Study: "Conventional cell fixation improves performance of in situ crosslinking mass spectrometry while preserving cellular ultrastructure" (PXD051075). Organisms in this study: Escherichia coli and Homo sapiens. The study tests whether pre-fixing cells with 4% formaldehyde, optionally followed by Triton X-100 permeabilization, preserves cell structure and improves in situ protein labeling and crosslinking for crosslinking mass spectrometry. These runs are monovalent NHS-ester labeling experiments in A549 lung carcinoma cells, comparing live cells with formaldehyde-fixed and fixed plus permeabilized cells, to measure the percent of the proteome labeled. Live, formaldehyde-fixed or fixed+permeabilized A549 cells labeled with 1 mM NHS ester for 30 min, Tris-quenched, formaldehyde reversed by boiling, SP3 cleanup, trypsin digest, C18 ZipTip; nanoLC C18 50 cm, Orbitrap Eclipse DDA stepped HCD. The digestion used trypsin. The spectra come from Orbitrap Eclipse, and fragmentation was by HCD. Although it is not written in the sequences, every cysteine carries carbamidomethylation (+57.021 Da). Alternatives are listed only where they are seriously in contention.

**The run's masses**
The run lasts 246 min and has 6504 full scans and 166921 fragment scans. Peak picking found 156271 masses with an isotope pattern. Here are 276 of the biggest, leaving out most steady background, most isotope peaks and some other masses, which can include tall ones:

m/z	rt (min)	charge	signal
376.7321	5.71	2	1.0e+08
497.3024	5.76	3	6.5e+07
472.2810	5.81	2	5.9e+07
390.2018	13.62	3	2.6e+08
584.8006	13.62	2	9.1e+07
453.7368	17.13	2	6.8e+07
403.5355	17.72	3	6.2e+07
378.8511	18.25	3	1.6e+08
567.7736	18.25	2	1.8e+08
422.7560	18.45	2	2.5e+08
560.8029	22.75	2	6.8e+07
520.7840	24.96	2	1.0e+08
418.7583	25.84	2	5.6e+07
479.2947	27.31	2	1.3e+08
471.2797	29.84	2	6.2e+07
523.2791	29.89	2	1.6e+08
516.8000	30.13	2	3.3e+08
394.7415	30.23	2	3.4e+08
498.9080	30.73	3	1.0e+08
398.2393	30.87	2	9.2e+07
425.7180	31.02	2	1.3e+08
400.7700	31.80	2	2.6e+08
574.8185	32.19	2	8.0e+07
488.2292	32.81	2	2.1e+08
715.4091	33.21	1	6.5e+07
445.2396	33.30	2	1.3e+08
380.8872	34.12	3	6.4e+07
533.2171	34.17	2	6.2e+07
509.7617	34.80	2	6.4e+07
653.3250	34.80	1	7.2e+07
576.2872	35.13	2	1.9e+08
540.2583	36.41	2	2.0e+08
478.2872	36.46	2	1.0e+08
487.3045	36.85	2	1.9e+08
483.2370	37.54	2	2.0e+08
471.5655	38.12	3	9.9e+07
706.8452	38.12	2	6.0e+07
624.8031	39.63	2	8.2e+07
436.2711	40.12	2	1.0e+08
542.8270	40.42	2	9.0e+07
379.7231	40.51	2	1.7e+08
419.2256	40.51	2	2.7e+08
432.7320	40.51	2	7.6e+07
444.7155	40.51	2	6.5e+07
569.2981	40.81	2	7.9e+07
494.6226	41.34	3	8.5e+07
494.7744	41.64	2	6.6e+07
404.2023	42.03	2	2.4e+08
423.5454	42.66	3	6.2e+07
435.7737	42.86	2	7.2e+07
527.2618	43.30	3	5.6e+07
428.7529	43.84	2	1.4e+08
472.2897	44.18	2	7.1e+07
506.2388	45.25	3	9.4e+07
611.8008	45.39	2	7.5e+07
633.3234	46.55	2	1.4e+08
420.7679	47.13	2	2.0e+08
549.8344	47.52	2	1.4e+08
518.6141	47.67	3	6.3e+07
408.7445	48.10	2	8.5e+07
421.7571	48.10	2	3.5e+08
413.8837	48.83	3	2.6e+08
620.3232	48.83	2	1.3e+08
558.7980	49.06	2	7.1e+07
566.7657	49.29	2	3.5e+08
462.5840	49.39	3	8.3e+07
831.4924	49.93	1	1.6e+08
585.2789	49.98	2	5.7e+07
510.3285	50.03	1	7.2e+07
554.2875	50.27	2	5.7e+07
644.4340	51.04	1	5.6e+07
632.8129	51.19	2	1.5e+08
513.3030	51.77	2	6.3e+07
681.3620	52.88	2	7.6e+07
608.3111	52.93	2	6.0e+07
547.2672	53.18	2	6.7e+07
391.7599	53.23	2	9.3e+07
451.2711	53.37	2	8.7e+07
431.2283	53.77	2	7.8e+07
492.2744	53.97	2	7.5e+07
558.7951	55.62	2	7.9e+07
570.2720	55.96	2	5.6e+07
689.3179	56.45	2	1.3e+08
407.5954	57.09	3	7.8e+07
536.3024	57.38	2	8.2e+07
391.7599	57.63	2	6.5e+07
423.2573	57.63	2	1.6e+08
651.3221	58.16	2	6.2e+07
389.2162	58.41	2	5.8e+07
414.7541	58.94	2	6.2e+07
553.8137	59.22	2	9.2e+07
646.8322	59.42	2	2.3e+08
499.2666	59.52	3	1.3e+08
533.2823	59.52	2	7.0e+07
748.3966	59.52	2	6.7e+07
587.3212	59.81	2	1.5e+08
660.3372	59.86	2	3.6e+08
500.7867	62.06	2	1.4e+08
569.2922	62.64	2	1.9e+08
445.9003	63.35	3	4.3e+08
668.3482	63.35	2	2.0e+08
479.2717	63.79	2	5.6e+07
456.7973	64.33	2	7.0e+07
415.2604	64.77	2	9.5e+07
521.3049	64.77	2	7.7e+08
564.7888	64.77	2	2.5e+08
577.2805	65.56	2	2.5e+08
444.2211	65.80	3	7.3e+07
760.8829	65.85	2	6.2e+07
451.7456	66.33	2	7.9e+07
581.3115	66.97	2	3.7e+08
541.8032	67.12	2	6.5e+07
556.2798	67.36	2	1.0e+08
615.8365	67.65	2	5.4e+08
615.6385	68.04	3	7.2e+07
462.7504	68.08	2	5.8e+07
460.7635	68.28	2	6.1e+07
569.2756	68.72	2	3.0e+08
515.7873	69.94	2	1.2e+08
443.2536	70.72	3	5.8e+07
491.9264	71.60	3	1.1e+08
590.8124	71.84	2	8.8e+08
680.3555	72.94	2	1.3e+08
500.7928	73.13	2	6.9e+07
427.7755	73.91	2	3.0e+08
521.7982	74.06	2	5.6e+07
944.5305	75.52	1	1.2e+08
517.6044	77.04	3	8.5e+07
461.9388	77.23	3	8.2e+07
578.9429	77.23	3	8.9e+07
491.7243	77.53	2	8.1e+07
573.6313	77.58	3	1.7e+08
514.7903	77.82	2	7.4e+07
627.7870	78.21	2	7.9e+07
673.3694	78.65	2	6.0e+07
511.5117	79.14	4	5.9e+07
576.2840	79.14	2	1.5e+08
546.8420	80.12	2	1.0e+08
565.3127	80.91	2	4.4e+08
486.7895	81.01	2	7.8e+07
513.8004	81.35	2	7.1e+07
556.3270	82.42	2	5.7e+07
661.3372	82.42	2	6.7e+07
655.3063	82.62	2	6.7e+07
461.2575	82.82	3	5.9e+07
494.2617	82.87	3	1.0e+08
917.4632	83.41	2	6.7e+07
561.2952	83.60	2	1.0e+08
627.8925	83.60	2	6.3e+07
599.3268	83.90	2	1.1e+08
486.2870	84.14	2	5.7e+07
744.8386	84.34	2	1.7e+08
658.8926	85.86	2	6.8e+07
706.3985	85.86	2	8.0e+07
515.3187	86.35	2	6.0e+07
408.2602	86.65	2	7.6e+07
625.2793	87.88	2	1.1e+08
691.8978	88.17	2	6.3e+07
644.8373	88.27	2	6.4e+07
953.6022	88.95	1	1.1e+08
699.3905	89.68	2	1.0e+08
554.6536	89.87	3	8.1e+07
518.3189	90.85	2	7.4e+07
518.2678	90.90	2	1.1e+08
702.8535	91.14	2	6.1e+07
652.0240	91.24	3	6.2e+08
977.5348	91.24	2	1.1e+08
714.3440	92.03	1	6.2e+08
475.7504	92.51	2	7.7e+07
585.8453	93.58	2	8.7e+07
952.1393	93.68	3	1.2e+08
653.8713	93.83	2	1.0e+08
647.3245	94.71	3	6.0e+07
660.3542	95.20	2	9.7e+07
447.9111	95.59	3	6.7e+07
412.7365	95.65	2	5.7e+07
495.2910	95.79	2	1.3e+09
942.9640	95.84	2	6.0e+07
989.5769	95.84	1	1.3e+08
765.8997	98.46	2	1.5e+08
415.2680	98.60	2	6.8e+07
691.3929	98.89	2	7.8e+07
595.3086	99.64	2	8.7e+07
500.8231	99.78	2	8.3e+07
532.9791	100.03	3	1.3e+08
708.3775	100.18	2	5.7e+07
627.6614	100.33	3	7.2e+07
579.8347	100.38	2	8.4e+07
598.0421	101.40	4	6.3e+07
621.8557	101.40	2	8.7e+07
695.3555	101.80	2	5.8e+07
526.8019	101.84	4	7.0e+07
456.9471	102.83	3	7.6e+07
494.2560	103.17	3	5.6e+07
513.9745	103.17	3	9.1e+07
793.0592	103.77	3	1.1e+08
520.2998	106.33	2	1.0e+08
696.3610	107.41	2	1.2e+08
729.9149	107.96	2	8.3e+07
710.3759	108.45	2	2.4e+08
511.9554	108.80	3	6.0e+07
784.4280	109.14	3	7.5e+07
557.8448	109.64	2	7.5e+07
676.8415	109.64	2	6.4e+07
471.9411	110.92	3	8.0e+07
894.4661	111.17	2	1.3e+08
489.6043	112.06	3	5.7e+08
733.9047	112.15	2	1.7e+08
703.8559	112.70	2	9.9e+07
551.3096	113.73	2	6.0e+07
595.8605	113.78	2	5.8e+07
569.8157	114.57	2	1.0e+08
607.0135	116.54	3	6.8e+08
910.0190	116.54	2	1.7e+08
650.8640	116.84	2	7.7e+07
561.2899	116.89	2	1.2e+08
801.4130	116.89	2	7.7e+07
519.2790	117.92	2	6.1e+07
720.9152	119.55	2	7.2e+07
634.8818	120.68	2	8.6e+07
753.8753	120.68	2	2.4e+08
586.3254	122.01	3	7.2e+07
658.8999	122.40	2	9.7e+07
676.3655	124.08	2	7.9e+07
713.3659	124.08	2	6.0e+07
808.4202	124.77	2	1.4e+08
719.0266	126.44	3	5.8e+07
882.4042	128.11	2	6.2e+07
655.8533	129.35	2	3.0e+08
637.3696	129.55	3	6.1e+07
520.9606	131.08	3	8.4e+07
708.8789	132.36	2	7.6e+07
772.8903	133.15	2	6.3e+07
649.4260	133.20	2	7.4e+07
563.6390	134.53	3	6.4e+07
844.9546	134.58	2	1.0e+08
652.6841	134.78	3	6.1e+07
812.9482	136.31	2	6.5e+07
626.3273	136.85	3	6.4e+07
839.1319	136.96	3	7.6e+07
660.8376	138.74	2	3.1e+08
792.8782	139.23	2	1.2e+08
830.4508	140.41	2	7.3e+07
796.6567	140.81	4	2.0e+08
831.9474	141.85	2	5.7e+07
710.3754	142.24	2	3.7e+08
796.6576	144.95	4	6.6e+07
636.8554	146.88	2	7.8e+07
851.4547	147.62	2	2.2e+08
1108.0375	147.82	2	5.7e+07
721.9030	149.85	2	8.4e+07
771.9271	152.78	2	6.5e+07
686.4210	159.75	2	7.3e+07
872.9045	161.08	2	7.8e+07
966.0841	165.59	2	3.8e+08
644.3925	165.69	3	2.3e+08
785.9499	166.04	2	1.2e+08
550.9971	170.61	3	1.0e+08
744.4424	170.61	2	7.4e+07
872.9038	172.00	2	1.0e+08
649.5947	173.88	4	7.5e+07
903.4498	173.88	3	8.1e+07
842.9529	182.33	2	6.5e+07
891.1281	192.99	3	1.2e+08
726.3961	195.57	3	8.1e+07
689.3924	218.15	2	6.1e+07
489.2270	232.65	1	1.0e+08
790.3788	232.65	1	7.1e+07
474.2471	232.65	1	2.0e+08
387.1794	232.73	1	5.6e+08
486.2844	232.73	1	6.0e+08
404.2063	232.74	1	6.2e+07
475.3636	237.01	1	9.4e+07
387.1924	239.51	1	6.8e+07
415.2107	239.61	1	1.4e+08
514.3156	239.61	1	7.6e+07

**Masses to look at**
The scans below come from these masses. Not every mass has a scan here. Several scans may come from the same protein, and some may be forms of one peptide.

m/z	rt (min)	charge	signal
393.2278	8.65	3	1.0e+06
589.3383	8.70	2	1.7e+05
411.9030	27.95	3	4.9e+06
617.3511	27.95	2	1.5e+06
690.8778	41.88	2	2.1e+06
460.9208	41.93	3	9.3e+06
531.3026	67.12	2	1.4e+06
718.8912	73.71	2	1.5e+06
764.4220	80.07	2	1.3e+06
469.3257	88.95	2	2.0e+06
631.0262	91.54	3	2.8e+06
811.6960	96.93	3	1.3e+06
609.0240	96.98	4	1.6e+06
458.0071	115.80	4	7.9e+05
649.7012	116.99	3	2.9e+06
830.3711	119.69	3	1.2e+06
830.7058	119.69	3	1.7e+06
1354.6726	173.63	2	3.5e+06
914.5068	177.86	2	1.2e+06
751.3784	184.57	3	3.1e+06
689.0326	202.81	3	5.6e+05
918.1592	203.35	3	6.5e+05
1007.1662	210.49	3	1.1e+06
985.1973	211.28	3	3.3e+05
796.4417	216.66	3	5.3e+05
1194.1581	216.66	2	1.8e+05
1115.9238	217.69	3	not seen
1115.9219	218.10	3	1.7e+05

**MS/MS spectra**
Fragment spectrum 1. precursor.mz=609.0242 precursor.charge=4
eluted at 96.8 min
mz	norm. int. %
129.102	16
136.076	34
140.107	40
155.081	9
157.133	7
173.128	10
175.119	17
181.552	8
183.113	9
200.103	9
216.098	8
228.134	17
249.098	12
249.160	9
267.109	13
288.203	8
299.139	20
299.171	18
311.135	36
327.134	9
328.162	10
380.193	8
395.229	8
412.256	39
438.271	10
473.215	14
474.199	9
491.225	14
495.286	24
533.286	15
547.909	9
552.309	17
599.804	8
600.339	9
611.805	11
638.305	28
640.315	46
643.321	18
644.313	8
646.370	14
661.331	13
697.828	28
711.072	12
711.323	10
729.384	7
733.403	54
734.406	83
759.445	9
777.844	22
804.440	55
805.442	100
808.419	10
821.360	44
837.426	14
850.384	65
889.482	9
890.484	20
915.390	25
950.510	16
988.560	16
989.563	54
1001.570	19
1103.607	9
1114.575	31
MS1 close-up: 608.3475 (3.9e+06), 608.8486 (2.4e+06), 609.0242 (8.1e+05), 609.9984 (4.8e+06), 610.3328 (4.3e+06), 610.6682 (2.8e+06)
Ion assignments:
ion	m/z
imm. Y	136.076
b2	200.103
b3-NH3	311.135
b3	328.162
b4-H2O	473.215
b4-NH3	474.199
b4	491.225
y13 3+	547.909
y9 2+	611.805
y4	638.305
y10 2+	640.315
b6-H2O	643.321
b6	661.331
y11 2+	697.828
y12 2+	777.844
y13 2+	821.360
y6	850.384
y15 2+	915.390
What it could be: {"QAQYLGMSCDGPFKPDHYRY": "99%"}
Source protein: Adenosylhomocysteinase (AHCY, P23526)

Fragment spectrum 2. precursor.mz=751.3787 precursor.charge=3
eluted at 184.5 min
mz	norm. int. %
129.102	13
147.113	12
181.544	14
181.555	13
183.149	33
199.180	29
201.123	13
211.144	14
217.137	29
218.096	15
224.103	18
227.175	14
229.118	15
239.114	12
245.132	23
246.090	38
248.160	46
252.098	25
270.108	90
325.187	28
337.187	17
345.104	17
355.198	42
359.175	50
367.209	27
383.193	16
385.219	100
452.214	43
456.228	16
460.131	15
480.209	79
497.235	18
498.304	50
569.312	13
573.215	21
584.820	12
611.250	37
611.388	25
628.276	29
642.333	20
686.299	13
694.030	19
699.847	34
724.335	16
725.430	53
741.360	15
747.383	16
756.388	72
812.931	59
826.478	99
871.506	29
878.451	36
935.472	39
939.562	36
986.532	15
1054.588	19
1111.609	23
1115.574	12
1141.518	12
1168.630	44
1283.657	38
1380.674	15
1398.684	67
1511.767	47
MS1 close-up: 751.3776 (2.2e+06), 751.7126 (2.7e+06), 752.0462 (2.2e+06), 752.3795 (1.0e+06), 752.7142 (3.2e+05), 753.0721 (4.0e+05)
Ion assignments:
ion	m/z
y1-H2O	129.102
y1	147.113
int. PL-CO	183.149
int. IL-CO	199.180
int. LD-CO	201.123
int. PL	211.144
int. MI-CO	217.137
int. NM-CO	218.096
int. IL	227.175
int. LD	229.118
int. HT	239.114
int. MI	245.132
int. NM	246.090
y2	248.160
b3-H2O	252.098
b3	270.108
int. PLN	325.187
int. DDGG	345.104
a4	355.198
int. LNM	359.175
y3-H2O	367.209
b4	383.193
y3	385.219
int. PLNM	456.228
b5-NH3	480.209
b5	497.235
y4	498.304
int. PLNMI	569.312
y11 2+	584.820
b6-NH3	611.250
y5	611.388
b6	628.276
y12 2+	642.333
y19 3+	694.030
y13 2+	699.847
b7-NH3	724.335
y6	725.430
b7	741.360
y14-H2O 2+	747.383
y14 2+	756.388
y15 2+	812.931
y7	826.478
y16 2+	878.451
y17 2+	935.472
y8	939.562
y9	1054.588
y10	1111.609
b11	1141.518
y11	1168.630
y12	1283.657
y13-H2O	1380.674
y13	1398.684
y14	1511.767
What it could be: {"DGPLNMILDDGGDLTNLIHTK": "99%"}
Source protein: Adenosylhomocysteinase (AHCY, P23526)

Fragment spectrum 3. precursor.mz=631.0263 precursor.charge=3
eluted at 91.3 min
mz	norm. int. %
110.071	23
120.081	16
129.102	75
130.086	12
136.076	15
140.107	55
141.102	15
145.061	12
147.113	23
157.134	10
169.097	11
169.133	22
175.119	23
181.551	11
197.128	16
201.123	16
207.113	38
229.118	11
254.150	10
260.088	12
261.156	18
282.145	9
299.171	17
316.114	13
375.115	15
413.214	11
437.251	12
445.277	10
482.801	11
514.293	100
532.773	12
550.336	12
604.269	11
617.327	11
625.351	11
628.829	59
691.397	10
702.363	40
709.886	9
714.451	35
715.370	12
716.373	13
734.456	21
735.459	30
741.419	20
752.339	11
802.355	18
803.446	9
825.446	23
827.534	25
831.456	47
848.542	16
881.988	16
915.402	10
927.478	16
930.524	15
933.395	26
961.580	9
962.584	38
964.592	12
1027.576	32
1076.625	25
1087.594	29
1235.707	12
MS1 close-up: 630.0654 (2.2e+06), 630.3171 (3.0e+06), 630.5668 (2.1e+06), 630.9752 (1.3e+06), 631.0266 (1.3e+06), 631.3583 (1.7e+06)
Ion assignments:
ion	m/z
imm. H	110.071
y1-H2O	129.102
y1-NH3	130.086
y1	147.113
y8 2+	482.801
b10 2+	532.773
p-NH3 3+	625.351
b13 2+	709.886
y6	714.451
y15 2+	825.446
y7	827.534
y16 2+	881.988
b9	927.478
y8	964.592
y11	1235.707
What it could be: {"KLDEAVAEAHLGK(prop)LNVK": "85%"}
Source protein: Adenosylhomocysteinase (AHCY, P23526)

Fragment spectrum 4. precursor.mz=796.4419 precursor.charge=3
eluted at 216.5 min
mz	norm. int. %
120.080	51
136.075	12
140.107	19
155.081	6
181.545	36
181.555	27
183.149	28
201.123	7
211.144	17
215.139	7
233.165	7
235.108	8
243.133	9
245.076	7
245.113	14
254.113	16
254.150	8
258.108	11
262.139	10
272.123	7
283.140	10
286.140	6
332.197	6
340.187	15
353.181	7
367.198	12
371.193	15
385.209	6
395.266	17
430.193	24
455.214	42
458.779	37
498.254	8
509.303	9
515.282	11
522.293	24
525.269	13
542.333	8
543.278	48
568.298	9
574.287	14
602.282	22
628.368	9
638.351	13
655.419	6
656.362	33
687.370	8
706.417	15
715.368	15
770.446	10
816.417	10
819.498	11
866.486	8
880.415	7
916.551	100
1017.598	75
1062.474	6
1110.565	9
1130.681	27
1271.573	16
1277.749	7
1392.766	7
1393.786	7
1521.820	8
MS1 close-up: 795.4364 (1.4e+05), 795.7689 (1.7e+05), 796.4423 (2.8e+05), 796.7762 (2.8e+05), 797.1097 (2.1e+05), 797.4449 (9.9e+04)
Ion assignments:
ion	m/z
imm. F	120.080
b2-H2O	155.081
int. IP-CO	183.149
int. IP	211.144
int. IT	215.139
int. EL	243.133
int. ED	245.076
y2-NH3	245.113
int. QE	258.108
y2	262.139
b3-H2O	283.140
int. K(prop)F	332.197
int. PIE	340.187
int. QEL-H2O	353.181
int. QEL	371.193
int. PLK(prop)	395.266
b4	430.193
int. PIED	455.214
y7 2+	458.779
y8 2+	509.303
a5	515.282
y4	522.293
b5-H2O	525.269
int. PLK(prop)F	542.333
b5	543.278
int. PIEDF	602.282
a6	628.368
b6-H2O	638.351
int. PLK(prop)FL	655.419
b6	656.362
y5	706.417
int. PIEDFI	715.368
int. PLK(prop)FLD	770.446
y6	819.498
y7	916.551
y8	1017.598
b10	1110.565
y9	1130.681
y10	1277.749
y11	1392.766
y12	1521.820
What it could be: {"ATQELIPIEDFITPLK(prop)FLDK": "90%"}
Source protein: Large ribosomal subunit protein mL40 (MRPL40, Q9NQ50)

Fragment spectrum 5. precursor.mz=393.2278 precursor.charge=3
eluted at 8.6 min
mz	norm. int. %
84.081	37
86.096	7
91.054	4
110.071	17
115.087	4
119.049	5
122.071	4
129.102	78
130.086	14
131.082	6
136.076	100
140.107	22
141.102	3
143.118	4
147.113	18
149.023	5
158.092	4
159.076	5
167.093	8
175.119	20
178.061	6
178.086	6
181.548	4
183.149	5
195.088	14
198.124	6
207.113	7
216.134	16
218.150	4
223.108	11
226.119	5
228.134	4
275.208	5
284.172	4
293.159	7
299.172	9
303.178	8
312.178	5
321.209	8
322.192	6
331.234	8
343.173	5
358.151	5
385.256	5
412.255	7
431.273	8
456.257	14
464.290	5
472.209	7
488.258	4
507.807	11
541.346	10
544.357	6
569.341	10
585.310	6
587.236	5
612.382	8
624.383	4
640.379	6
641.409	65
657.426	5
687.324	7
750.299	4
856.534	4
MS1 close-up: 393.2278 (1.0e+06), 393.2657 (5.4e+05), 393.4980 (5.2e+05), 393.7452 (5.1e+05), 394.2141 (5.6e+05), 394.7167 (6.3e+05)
Ion assignments:
ion	m/z
imm. K-NH3	84.081
imm. L/I	86.096
imm. Y	136.076
y1-NH3	158.092
y1	175.119
a2	223.108
y3	303.178
y6 2+	321.209
y7 2+	385.256
y4	431.273
y9 2+	464.290
y10 2+	507.807
y5	544.357
y6-NH3	624.383
y6	641.409
y8	856.534
What it could be: {"YSASKPLKGAR": "99%"}
Source protein: Adenosylhomocysteinase (AHCY, P23526)

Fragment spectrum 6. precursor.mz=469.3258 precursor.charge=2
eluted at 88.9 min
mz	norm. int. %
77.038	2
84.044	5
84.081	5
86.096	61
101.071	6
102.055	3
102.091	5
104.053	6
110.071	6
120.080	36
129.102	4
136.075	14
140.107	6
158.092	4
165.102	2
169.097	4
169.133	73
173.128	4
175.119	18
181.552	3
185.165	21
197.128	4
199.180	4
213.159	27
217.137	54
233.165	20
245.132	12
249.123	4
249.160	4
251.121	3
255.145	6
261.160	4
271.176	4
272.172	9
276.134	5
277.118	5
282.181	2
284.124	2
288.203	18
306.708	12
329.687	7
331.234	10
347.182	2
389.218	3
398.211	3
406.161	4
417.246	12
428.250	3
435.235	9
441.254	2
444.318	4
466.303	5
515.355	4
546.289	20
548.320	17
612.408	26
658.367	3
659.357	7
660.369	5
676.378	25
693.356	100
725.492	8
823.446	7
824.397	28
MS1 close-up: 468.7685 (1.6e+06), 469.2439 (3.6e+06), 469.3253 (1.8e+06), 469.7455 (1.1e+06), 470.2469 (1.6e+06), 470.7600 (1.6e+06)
Ion assignments:
ion	m/z
imm. K-NH3	84.081
imm. L/I	86.096
y1-H2O	129.102
a2	185.165
b2	213.159
int. LPA	282.181
y5 2+	306.708
y2	331.234
y3	444.318
int. PAIK(prop)	466.303
y4	515.355
y5	612.408
y6	725.492
What it could be: {"VLLPAIK(prop)K": "75%"}
Source protein: HEAT repeat-containing protein 1 (HEATR1, Q9H583), if the peptide is right

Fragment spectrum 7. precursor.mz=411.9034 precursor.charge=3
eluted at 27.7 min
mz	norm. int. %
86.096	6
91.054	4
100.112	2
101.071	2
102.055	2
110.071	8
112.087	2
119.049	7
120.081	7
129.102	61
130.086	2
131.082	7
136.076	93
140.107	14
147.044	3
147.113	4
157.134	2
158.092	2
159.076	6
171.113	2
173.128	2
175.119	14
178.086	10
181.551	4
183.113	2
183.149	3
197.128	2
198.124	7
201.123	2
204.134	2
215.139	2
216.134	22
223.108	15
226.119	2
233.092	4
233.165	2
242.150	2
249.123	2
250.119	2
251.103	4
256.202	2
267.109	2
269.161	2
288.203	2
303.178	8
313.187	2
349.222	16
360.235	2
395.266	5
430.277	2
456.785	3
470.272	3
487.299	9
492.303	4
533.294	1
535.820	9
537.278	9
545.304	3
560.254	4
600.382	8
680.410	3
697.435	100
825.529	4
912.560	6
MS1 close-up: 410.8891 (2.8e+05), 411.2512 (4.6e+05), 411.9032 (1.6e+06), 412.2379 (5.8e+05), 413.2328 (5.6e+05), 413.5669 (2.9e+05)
Compared with scan 5, the neutral mass is about 56.03 Da heavier. Shared peaks include scan 5's y1 and y3. Shifted by that mass, divided by the ion's charge: scan 5's y4 to 487.299, y5 to 600.382, y6 to 697.435, y6 2+ to 349.222, y8 to 912.560.
Ion assignments:
ion	m/z
imm. L/I	86.096
imm. R-NH3	112.087
int. SA-CO	131.082
imm. Y	136.076
y1-NH3	158.092
int. SA	159.076
y1	175.119
int. SK-H2O	198.124
int. SK	216.134
a2	223.108
b2-H2O	233.092
int. K(prop)G	242.150
b2	251.103
y3	303.178
int. SKP	313.187
y6 2+	349.222
int. PLK(prop)	395.266
y8 2+	456.785
y4-NH3	470.272
y4	487.299
y9 2+	492.303
y10 2+	535.820
y5	600.382
y6-NH3	680.410
y6	697.435
y7	825.529
y8	912.560
What it could be: {"YSASKPLK(prop)GAR": "90%"}
Source protein: Adenosylhomocysteinase (AHCY, P23526)

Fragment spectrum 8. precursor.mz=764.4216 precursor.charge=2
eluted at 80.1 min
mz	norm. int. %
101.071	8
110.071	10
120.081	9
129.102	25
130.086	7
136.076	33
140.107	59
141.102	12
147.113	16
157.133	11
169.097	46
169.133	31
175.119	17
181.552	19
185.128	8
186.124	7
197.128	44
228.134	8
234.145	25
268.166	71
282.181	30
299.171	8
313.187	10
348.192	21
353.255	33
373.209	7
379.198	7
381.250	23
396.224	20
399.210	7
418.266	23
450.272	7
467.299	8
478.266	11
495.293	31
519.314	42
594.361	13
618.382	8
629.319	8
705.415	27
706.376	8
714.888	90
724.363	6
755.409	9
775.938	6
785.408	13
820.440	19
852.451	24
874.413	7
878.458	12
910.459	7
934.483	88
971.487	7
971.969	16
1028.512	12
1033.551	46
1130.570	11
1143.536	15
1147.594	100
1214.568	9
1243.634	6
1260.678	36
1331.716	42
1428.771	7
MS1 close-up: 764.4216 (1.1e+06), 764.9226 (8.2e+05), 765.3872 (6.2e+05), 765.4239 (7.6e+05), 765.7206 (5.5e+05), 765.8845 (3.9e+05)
Ion assignments:
ion	m/z
y1-H2O	129.102
y1-NH3	130.086
int. PA-CO	141.102
y1	147.113
int. AI-CO	157.133
int. PA	169.097
a2	169.133
int. AI	185.128
b2	197.128
int. IN	228.134
y2	234.145
b3	268.166
int. PAI	282.181
int. AIN	299.171
a4	353.255
int. TK(prop)S	373.209
b4	381.250
int. PAIN	396.224
y3	418.266
a5	467.299
b5-NH3	478.266
b5	495.293
y4	519.314
b6	594.361
y5	618.382
y6	705.415
y13-NH3 2+	706.376
y13 2+	714.888
y7	820.440
b9	910.459
y8	934.483
y9	1033.551
y10-NH3	1130.570
y10	1147.594
y11	1260.678
y12	1331.716
y13	1428.771
What it could be: {"VPAINVNDSVTK(prop)SK": "90%"}
Source protein: Adenosylhomocysteinase (AHCY, P23526)

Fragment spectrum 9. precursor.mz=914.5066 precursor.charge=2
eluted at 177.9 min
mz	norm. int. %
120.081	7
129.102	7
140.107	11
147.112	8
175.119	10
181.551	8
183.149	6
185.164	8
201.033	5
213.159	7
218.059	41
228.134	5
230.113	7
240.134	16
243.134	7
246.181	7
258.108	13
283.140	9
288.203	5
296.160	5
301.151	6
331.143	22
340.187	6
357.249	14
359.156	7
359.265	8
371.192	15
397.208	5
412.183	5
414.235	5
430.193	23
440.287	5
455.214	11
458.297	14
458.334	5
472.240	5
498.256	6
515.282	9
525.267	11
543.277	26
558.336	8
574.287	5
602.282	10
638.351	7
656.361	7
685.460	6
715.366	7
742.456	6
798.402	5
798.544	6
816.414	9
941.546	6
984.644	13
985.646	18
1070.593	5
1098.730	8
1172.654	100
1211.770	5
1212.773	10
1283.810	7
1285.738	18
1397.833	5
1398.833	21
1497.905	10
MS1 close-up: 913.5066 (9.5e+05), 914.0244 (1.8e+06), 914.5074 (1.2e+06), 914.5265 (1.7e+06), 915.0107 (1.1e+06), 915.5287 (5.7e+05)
Compared with scan 4, this peptide measures about 559.31 Da lighter. Recurring here: scan 4's b4, b5 and b6. Moved by the same mass: that scan's y5 to 147.112 (y1 here), y7 to 357.249 (y3 here), y8 to 458.297 (y4 here).
Ion assignments:
ion	m/z
imm. F	120.081
y1-H2O	129.102
y1	147.112
int. TQ	230.113
int. EL	243.134
int. QE	258.108
b3-H2O	283.140
b3	301.151
int. PIE	340.187
y3	357.249
int. TQE	359.156
int. QEL	371.192
b4-H2O	412.183
b4	430.193
y4-H2O	440.287
int. PIED	455.214
y4	458.297
int. TQEL	472.240
a5	515.282
b5-H2O	525.267
b5	543.277
int. PIEDF	602.282
b6-H2O	638.351
b6	656.361
int. PIEDFI	715.366
y10	1172.654
y11	1285.738
y12	1398.833
What it could be: {"ATQELIPIEDFITPLK": "90%"}
Source protein: Large ribosomal subunit protein mL40 (MRPL40, Q9NQ50)
Looks chimeric with: GCIVDANLSVLNLVIVK (2+), giving b2 218.059, y2 246.181, b3 331.143, y3 359.265, y4 458.334, y6 685.460, y7 798.544, y9 984.644, y11 1211.770, y13 1397.833

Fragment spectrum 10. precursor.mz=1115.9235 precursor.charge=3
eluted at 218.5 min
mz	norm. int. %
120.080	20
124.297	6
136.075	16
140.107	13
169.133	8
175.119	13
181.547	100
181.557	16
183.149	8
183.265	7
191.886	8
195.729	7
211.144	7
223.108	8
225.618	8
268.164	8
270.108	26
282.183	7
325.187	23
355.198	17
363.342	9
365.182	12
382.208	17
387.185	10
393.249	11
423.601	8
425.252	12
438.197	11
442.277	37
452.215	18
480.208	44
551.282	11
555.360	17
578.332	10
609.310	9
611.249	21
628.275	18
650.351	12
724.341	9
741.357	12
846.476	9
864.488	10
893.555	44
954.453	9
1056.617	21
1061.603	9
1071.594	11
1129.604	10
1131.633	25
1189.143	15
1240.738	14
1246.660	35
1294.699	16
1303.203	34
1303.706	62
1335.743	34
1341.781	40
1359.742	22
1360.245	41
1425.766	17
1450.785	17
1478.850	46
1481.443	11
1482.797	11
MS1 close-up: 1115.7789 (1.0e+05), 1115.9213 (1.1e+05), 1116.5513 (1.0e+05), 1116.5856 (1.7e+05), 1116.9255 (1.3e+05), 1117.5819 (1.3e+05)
Ion assignments:
ion	m/z
imm. Y	136.075
y1	175.119
int. PL-CO	183.149
int. PL	211.144
int. GPL	268.164
b3	270.108
int. PLN	325.187
b4-H2O	365.182
int. GPLN	382.208
int. GDLT	387.185
y4-NH3	425.252
y4	442.277
b5-NH3	480.208
y5	555.360
b6-NH3	611.249
b6	628.275
b7	741.357
y8	893.555
y9	1056.617
y20 2+	1131.633
y21 2+	1189.143
y10	1240.738
y22 2+	1246.660
y23 2+	1303.203
y23 2+ isotope	1303.706
y11	1341.781
y24 2+	1359.742
y24 2+ isotope	1360.245
y12	1478.850
What it could be: {"DGPLNMILDDGGDLTNLIHTK(prop)YPQLLPGIR": "40%"}
Source protein: Adenosylhomocysteinase (AHCY, P23526), if the peptide is right

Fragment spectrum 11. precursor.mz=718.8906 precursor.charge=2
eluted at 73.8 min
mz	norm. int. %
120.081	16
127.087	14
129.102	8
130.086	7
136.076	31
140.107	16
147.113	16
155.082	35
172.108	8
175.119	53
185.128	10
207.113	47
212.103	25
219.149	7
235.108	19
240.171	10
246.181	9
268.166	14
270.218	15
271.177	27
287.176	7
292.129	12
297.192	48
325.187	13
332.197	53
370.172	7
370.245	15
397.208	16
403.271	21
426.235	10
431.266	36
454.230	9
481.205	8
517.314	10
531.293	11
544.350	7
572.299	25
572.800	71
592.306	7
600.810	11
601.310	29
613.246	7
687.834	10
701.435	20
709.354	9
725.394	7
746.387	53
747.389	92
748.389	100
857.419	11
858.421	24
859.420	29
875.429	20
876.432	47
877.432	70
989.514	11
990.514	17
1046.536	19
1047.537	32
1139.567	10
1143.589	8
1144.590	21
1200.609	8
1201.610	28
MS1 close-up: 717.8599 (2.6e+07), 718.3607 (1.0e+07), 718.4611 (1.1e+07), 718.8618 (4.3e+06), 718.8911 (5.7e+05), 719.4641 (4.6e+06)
Ion assignments:
ion	m/z
y1-H2O	129.102
y1-NH3	130.086
y1	147.113
a2	270.218
y7	725.394
y11	1139.567
What it could be: {"K(prop)LDEAVAEAHLGK": "30%"}
Source protein: Adenosylhomocysteinase (AHCY, P23526), if the peptide is right

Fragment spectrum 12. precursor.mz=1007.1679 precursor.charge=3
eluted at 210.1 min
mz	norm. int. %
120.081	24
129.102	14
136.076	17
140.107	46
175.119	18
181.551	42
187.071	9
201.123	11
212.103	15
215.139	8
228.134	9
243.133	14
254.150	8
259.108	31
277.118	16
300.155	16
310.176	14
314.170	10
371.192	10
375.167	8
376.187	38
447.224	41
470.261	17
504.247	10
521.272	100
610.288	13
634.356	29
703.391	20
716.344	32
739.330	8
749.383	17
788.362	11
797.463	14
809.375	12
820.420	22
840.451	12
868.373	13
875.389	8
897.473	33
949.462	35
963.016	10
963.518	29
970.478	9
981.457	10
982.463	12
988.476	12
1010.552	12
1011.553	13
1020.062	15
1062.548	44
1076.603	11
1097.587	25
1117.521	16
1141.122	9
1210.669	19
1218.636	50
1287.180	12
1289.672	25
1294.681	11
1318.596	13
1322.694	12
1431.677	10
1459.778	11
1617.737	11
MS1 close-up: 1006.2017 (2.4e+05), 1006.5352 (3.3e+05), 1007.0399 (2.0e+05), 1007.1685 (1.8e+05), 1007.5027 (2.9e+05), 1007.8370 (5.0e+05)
Ion assignments:
ion	m/z
a2	129.102
imm. Y	136.076
int. GE	187.071
int. SL	201.123
int. PN	212.103
int. LE-CO	215.139
int. NL	228.134
int. LE	243.133
int. LEG	300.155
y2	310.176
int. EK(prop)	314.170
int. GEK(prop)	371.192
int. PNY	375.167
b4	470.261
y4-NH3	504.247
y4	521.272
y5	634.356
b13 2+	716.344
y6	749.383
b7	788.362
b15 2+	809.375
y7	820.420
b8	875.389
y8	949.462
b9	988.476
y9	1062.548
b10	1117.521
y11	1218.636
y12	1289.672
b12	1318.596
b13	1431.677
y14	1459.778
b15	1617.737
What it could be: {"VGEK(prop)SACSLESNLEGLAGVLEADLPNYK": "50%"}
Source protein: Nuclear cap-binding protein subunit 1 (NCBP1, Q09161), if the peptide is right

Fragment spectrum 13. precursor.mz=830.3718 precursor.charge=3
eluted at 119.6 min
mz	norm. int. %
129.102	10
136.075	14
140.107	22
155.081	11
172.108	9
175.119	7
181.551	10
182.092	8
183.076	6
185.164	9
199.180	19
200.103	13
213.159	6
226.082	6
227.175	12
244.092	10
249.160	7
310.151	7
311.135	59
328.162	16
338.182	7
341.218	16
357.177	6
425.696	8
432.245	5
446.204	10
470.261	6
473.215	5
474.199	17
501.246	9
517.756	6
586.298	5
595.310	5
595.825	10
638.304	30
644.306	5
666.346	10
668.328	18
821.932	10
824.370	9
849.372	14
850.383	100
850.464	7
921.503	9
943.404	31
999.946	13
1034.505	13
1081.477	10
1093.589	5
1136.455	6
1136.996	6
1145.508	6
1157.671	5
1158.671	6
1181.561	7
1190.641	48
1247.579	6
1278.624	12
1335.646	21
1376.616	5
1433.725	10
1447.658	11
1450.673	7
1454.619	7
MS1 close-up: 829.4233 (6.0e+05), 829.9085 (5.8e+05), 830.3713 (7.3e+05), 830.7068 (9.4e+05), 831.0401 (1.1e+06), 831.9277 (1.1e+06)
Against scan 1, this peptide measures about 56.03 Da heavier. Shared peaks include scan 1's b2, b3, y4 and y6. Shifted by that mass, divided by the ion's charge: scan 1's y10 2+ to 668.328, y13 2+ to 849.372, y15 2+ to 943.404.
Ion assignments:
ion	m/z
imm. Y	136.075
int. GP	155.081
a2	172.108
b2-H2O	182.092
b2-NH3	183.076
b2	200.103
b3-H2O	310.151
b3-NH3	311.135
b3	328.162
y2	338.182
y6 2+	425.696
b4-H2O	473.215
b4-NH3	474.199
y3	501.246
y7 2+	517.756
b5-H2O	586.298
y4	638.304
b6-NH3	644.306
y10 2+	668.328
p-H2O 3+	824.370
y13 2+	849.372
y6	850.383
y15 2+	943.404
y16 2+	999.946
y7	1034.505
y17 2+	1081.477
b10-H2O	1136.455
y18-NH3 2+	1136.996
y18 2+	1145.508
y9	1278.624
y10	1335.646
y11	1450.673
What it could be: {"QAQYLGMSCDGPFK(prop)PDHYRY": "90%"}
Source protein: Adenosylhomocysteinase (AHCY, P23526)

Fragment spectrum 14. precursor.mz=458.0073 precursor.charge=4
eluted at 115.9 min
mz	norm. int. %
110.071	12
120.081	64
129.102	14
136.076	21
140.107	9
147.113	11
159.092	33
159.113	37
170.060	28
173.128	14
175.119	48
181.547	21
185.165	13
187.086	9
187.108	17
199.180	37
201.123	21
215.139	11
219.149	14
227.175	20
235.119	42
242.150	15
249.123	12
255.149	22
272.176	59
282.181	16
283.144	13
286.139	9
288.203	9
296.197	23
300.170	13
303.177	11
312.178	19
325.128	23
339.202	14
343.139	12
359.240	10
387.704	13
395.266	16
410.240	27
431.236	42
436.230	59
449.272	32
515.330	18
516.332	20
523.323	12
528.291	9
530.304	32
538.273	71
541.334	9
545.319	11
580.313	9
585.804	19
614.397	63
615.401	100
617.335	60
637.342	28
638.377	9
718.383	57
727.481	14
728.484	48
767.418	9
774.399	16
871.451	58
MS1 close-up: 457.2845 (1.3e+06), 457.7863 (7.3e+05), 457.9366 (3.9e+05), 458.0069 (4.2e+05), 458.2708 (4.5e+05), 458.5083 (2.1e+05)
Ion assignments:
ion	m/z
imm. H	110.071
imm. F	120.081
y1	175.119
a2	199.180
b2	227.175
int. ALP	282.181
int. VDA	286.139
b3-H2O	296.197
y2	312.178
y6 2+	387.704
b4-H2O	395.266
y7 2+	436.230
y9 2+	528.291
y4	538.273
y10 2+	585.804
y5	637.342
y6	774.399
y7	871.451
What it could be: {"IISVFVDALPHVPEHR": "99%"}
Source protein: HEAT repeat-containing protein 1 (HEATR1, Q9H583)
Looks chimeric with: LSVLGAITSVQQR (3+), giving b2 201.123, y2 303.177, y3 431.236, y4 530.304, b6 541.334, y5 617.335, y6 718.383

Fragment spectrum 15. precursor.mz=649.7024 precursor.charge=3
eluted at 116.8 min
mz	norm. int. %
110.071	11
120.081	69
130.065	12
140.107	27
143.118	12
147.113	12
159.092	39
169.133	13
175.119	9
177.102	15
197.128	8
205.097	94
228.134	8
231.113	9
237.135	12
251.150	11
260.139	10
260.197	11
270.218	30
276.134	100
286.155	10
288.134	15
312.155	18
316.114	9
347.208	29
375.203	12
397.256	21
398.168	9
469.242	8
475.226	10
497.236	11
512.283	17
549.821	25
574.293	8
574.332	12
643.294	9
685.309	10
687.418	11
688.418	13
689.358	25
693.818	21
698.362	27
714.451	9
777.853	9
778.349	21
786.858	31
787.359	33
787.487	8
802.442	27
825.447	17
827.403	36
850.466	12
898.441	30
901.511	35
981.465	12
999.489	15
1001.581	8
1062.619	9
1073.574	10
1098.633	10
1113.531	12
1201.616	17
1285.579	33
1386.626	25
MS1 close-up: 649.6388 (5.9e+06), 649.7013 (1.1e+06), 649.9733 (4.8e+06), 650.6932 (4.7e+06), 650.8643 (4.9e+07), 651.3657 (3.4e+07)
Ion assignments: no ion series assigned
What it could be: unidentified

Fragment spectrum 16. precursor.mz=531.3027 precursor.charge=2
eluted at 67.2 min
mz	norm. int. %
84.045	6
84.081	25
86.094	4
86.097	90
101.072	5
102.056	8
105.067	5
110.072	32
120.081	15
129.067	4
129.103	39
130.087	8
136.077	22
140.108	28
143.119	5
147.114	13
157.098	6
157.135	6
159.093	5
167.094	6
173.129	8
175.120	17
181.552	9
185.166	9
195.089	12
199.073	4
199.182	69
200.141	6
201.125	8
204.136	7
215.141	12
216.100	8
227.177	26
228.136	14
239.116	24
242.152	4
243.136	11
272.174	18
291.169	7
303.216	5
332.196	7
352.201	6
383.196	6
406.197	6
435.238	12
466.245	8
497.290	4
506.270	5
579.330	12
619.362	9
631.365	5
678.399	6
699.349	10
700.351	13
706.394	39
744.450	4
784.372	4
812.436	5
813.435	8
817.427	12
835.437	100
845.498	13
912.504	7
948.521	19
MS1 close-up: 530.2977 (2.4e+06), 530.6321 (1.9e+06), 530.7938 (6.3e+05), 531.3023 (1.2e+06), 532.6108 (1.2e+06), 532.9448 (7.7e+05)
Ion assignments:
ion	m/z
imm. E-H2O	84.045
imm. L/I	86.097
imm. E	102.056
imm. Y	136.077
y1	175.120
a2	199.182
int. LE-CO	215.141
b2	227.177
int. LE	243.136
y2	272.174
y3	435.238
y4	619.362
y5	706.394
y6-H2O	817.427
y6	835.437
y7	948.521
What it could be: {"LLESK(prop)YPR": "90%"}
Source protein: HEAT repeat-containing protein 1 (HEATR1, Q9H583)

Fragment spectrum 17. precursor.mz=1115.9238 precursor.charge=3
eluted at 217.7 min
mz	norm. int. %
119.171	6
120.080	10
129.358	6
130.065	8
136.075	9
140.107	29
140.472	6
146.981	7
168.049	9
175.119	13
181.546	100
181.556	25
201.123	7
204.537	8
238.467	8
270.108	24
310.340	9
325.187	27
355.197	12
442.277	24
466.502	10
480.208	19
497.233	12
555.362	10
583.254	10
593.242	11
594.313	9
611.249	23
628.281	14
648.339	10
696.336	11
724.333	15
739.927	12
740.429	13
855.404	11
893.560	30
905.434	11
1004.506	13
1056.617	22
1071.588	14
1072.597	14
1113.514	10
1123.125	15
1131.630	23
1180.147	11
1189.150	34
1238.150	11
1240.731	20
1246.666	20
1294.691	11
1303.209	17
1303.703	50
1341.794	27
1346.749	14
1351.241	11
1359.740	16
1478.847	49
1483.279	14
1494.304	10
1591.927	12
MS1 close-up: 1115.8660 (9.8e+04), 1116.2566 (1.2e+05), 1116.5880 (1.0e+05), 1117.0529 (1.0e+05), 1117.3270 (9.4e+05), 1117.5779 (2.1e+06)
Relative to scan 2, this peptide measures about 1093.64 Da heavier. The peaks in common include scan 2's b3, b5 and b6. Shifted by that mass, divided by the ion's charge: that scan's y1 to 1240.731 (y10 here), y2 to 1341.794 (y11 here), y3 to 1478.847 (y12 here), y4 to 1591.927 (y13 here), y11 2+ to 1131.630 (y20 2+ here).
Ion assignments:
ion	m/z
imm. Y	136.075
y1	175.119
b3	270.108
int. PLN	325.187
y4	442.277
b5-NH3	480.208
b5	497.233
y5	555.362
b6-NH3	611.249
b6	628.281
b7-NH3	724.333
y12 2+	739.927
y12 2+ isotope	740.429
y8	893.560
y9	1056.617
y20-NH3 2+	1123.125
y20 2+	1131.630
y21-H2O 2+	1180.147
y21 2+	1189.150
y22-NH3 2+	1238.150
y10	1240.731
y22 2+	1246.666
y23-NH3 2+	1294.691
y23 2+	1303.209
y23 2+ isotope	1303.703
y11	1341.794
y24-NH3 2+	1351.241
y24 2+	1359.740
y12	1478.847
y13	1591.927
What it could be: {"DGPLNMILDDGGDLTNLIHTK(prop)YPQLLPGIR": "90%"}
Source protein: Adenosylhomocysteinase (AHCY, P23526)

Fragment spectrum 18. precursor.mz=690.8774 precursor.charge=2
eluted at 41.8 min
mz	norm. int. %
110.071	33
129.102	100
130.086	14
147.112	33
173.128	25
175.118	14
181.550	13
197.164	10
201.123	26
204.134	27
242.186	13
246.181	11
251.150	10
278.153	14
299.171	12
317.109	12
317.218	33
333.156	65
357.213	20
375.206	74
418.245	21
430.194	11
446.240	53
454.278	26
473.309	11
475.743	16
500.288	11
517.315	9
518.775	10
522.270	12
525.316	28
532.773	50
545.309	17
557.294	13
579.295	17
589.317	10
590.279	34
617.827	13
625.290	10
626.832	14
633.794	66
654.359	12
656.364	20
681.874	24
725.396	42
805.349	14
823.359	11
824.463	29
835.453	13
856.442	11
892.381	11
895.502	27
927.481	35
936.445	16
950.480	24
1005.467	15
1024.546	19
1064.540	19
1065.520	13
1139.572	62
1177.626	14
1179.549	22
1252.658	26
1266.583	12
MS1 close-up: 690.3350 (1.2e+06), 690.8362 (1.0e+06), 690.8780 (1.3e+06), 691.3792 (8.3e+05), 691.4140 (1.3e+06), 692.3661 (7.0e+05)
Compared with scan 3, the neutral mass is about 510.32 Da lighter. Shared peaks include scan 3's b9, b10 2+ and y1. Moved by the same mass, divided by the ion's charge: that scan's y6 to 204.134 (y2 here), y7 to 317.218 (y3 here), y8 to 454.278 (y4 here), y11 to 725.396 (y7 here), y16 2+ to 626.832 (y12 2+ here).
Ion assignments:
ion	m/z
imm. H	110.071
y1-H2O	129.102
y1-NH3	130.086
y1	147.112
y2	204.134
b2	242.186
int. HL	251.150
y3	317.218
b3	357.213
y4	454.278
y5	525.316
b10 2+	532.773
b5	557.294
b11 2+	589.317
b12 2+	617.827
y12 2+	626.832
y6	654.359
b6	656.364
p-H2O 2+	681.874
y7	725.396
y8	824.463
b8	856.442
y9	895.502
b9	927.481
y10	1024.546
b10	1064.540
y11	1139.572
b11	1177.626
y12	1252.658
What it could be: {"KLDEAVAEAHLGK": "99%"}
Source protein: Adenosylhomocysteinase (AHCY, P23526)

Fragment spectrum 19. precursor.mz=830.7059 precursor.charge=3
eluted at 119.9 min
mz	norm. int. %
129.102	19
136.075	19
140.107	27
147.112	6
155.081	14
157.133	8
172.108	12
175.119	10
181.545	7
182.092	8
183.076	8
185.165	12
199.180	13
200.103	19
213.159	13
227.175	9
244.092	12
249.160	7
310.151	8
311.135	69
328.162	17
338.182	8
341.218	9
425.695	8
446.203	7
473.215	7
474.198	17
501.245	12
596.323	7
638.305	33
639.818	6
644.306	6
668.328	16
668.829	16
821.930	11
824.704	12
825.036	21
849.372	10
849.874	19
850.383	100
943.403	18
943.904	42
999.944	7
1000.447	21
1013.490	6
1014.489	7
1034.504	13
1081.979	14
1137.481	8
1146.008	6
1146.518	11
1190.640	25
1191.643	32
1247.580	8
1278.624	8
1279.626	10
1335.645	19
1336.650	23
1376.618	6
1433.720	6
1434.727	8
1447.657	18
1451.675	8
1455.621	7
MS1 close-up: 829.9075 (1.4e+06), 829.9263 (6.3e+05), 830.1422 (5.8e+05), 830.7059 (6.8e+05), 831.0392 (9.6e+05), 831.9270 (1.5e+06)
Ion assignments:
ion	m/z
imm. Y	136.075
int. GP	155.081
a2	172.108
b2-H2O	182.092
b2-NH3	183.076
b2	200.103
b3-H2O	310.151
b3-NH3	311.135
b3	328.162
y2	338.182
y6 2+	425.695
b4-H2O	473.215
b4-NH3	474.198
y3	501.245
y4	638.305
y9 2+	639.818
b6-NH3	644.306
y10 2+	668.328
y10 2+ isotope	668.829
p-NH3 3+	824.704
p-NH3 3+ isotope	825.036
y13 2+	849.372
y13 2+ isotope	849.874
y6	850.383
y15 2+	943.403
y15 2+ isotope	943.904
y16 2+	999.944
y16 2+ isotope	1000.447
y7	1034.504
b19-NH3 2+	1146.008
b19-NH3 2+ isotope	1146.518
y9	1278.624
y9 isotope	1279.626
y10	1335.645
y10 isotope	1336.650
What it could be: {"QAQYLGMSCDGPFK(prop)PDHYRY as its M+1 isotope": "90%"}
Source protein: Adenosylhomocysteinase (AHCY, P23526)

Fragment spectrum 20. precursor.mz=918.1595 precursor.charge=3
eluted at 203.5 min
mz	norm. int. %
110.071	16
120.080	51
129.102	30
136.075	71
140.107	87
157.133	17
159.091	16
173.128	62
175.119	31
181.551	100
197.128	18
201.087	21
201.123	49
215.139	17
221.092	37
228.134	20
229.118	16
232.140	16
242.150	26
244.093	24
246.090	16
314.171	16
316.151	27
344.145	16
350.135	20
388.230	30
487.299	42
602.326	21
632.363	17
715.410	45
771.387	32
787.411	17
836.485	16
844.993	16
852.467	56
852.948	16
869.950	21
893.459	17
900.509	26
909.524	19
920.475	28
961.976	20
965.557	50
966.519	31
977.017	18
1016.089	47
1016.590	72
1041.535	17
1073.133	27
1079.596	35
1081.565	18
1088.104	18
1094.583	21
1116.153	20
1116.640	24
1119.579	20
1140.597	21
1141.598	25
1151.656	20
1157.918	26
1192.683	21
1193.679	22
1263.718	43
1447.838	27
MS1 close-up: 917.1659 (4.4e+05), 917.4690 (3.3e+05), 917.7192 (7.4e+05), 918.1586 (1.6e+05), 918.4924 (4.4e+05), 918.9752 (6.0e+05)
Ion assignments:
ion	m/z
imm. H	110.071
imm. Y	136.075
int. SL-CO	173.128
y1	175.119
int. LT-H2O	197.128
int. SL	201.123
int. LT	215.139
b2	221.092
int. LN	228.134
int. LD	229.118
y2	232.140
int. LQ	242.150
int. GEG	244.093
int. DSL	316.151
b3	350.135
y4	388.230
y5	487.299
y6	602.326
y12 2+	632.363
y7	715.410
y15-NH3 2+	836.485
y15 2+	844.993
y8	852.467
y16-NH3 2+	900.509
y17 2+	965.557
y9	966.519
y18 2+	1016.089
y18 2+ isotope	1016.590
y10	1079.596
y20 2+	1116.153
y11	1192.683
y11 isotope	1193.679
y12	1263.718
y13	1447.838
What it could be: {"YGEGDSLTLQQLK(prop)ALLNHLDVGVGR": "90%"}
Source protein: Metal cation symporter ZIP14 (SLC39A14, Q15043)

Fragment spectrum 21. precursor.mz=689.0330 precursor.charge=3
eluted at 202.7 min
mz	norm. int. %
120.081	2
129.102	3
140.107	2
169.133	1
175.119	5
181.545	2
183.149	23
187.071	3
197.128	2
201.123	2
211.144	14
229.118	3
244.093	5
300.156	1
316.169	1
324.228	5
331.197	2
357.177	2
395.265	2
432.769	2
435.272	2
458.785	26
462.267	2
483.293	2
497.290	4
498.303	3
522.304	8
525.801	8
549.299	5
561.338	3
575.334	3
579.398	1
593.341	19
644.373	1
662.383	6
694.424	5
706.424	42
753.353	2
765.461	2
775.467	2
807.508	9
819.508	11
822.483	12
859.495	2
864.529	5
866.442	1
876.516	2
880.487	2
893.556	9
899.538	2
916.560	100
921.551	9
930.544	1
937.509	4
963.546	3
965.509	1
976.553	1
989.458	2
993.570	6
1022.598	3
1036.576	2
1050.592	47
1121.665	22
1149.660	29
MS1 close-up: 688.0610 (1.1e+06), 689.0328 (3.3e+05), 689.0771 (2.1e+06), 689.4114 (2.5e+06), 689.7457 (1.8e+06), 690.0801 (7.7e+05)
Ion assignments:
ion	m/z
y1	175.119
b2	316.169
y4	462.267
y5	549.299
y6-H2O	644.373
y6	662.383
y7	775.467
y8-NH3	859.495
y8	876.516
y9	963.546
b8	989.458
What it could be: {"MK(prop)QELSSELSTLLSSLSR": "35%"}
Source protein: Nucleoporin NUP188 (NUP188, Q5SRE5), if the peptide is right

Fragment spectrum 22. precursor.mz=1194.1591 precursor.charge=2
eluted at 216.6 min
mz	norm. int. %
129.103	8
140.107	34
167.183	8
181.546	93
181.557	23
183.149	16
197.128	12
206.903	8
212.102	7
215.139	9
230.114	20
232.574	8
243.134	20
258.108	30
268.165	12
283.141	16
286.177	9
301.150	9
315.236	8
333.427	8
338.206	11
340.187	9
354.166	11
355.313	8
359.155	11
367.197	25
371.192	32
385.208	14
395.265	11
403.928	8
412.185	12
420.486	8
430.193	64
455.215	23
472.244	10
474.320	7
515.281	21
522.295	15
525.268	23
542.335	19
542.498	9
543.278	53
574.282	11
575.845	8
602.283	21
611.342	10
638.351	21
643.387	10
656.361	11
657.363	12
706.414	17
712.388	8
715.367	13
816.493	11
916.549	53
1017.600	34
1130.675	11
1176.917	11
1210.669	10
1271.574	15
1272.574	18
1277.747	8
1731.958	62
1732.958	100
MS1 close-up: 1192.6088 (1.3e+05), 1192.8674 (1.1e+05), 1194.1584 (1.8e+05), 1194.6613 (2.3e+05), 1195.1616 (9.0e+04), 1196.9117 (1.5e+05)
The same neutral mass as scan 4, at another charge and at about the same time. The peaks in common include that scan's b5, b6, y4, y5, y7, y8, y9 and y10.
Ion assignments:
ion	m/z
y1-H2O	129.103
b3-H2O	283.141
b3	301.150
int. PIE	340.187
int. TQE	359.155
int. QEL	371.192
int. PLK(prop)	395.265
b4-H2O	412.185
b4	430.193
int. PIED	455.215
a5	515.281
y4	522.295
b5-H2O	525.268
int. PLK(prop)F	542.335
b5	543.278
int. PIEDF	602.283
b6-H2O	638.351
b6	656.361
y5	706.414
int. PIEDFI	715.367
y7	916.549
y8	1017.600
y9	1130.675
y10	1277.747
y14	1731.958
y14 isotope	1732.958
What it could be: {"ATQELIPIEDFITPLK(prop)FLDK": "90%"}
Source protein: Large ribosomal subunit protein mL40 (MRPL40, Q9NQ50)

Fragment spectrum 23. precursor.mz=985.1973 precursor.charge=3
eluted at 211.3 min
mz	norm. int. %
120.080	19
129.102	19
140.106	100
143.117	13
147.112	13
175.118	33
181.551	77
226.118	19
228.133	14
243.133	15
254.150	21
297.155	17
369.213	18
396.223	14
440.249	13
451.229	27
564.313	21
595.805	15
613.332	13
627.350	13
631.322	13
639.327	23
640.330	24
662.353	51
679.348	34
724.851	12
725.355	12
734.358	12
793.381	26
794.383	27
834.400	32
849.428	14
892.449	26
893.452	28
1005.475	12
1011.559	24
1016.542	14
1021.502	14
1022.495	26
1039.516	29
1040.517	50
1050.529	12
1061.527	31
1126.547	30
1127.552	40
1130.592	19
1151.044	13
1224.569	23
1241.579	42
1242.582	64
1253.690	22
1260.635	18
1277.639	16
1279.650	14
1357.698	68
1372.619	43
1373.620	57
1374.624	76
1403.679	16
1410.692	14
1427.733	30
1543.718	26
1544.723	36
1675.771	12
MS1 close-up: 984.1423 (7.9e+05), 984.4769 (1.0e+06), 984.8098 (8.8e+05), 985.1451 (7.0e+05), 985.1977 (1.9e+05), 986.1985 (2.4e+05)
Ion assignments:
ion	m/z
y1-H2O	129.102
y1	147.112
b11 2+	627.350
y6	662.353
y8	834.400
b9	1011.559
y10	1061.527
b11	1253.690
y23-NH3 2+	1277.639
y13	1403.679
What it could be: {"LIGVANQK(prop)MIELLADNINLGDPSSMLK": "30%"}
Source protein: HEAT repeat-containing protein 1 (HEATR1, Q9H583), if the peptide is right

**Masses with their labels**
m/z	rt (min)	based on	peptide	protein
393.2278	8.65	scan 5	YSASKPLKGAR	AHCY
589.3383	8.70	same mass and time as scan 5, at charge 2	YSASKPLKGAR	AHCY
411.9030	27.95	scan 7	YSASKPLK(prop)GAR	AHCY
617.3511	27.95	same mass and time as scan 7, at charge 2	YSASKPLK(prop)GAR	AHCY
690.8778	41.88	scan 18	KLDEAVAEAHLGK	AHCY
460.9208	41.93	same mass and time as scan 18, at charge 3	KLDEAVAEAHLGK	AHCY
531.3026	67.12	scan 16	LLESK(prop)YPR	HEATR1
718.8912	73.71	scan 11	K(prop)LDEAVAEAHLGK (only a guess)	AHCY, if the peptide is right
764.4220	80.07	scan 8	VPAINVNDSVTK(prop)SK	AHCY
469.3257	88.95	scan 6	VLLPAIK(prop)K (uncertain)	HEATR1, if the peptide is right
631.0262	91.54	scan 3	KLDEAVAEAHLGK(prop)LNVK	AHCY
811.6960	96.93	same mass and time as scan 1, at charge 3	QAQYLGMSCDGPFKPDHYRY	AHCY
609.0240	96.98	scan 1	QAQYLGMSCDGPFKPDHYRY	AHCY
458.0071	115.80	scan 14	IISVFVDALPHVPEHR	HEATR1
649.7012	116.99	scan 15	unlabelled	-
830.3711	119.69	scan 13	QAQYLGMSCDGPFK(prop)PDHYRY	AHCY
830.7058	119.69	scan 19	QAQYLGMSCDGPFK(prop)PDHYRY as its M+1 isotope	AHCY
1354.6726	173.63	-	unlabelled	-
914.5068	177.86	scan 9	ATQELIPIEDFITPLK	MRPL40
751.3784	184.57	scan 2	DGPLNMILDDGGDLTNLIHTK	AHCY
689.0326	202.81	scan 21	MK(prop)QELSSELSTLLSSLSR (only a guess)	NUP188, if the peptide is right
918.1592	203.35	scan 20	YGEGDSLTLQQLK(prop)ALLNHLDVGVGR	SLC39A14
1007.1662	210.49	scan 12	VGEK(prop)SACSLESNLEGLAGVLEADLPNYK (uncertain)	NCBP1, if the peptide is right
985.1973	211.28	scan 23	LIGVANQK(prop)MIELLADNINLGDPSSMLK (only a guess)	HEATR1, if the peptide is right
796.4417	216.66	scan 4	ATQELIPIEDFITPLK(prop)FLDK	MRPL40
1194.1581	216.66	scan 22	ATQELIPIEDFITPLK(prop)FLDK	MRPL40
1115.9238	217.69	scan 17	DGPLNMILDDGGDLTNLIHTK(prop)YPQLLPGIR	AHCY
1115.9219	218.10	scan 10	DGPLNMILDDGGDLTNLIHTK(prop)YPQLLPGIR (only a guess)	AHCY, if the peptide is right

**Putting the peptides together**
- Scans 1, 2, 3, 5, 7, 8, 13, 17, 18 and 19: 7 peptides of Adenosylhomocysteinase (AHCY, P23526). These scans cover residues 39-49, 122-151, 175-188, 389-405 and 413-432 of its 432 residues. Scans 10 and 11 may belong here too.
- Scans 4, 9 and 22: 2 peptides of Large ribosomal subunit protein mL40 (MRPL40, Q9NQ50). These scans cover residues 78-97 of its 206 residues.
- Scans 14 and 16: 2 peptides of HEAT repeat-containing protein 1 (HEATR1, Q9H583). These scans cover residues 431-438 and 1379-1394 of its 2144 residues. Scans 6 and 23 may belong here too.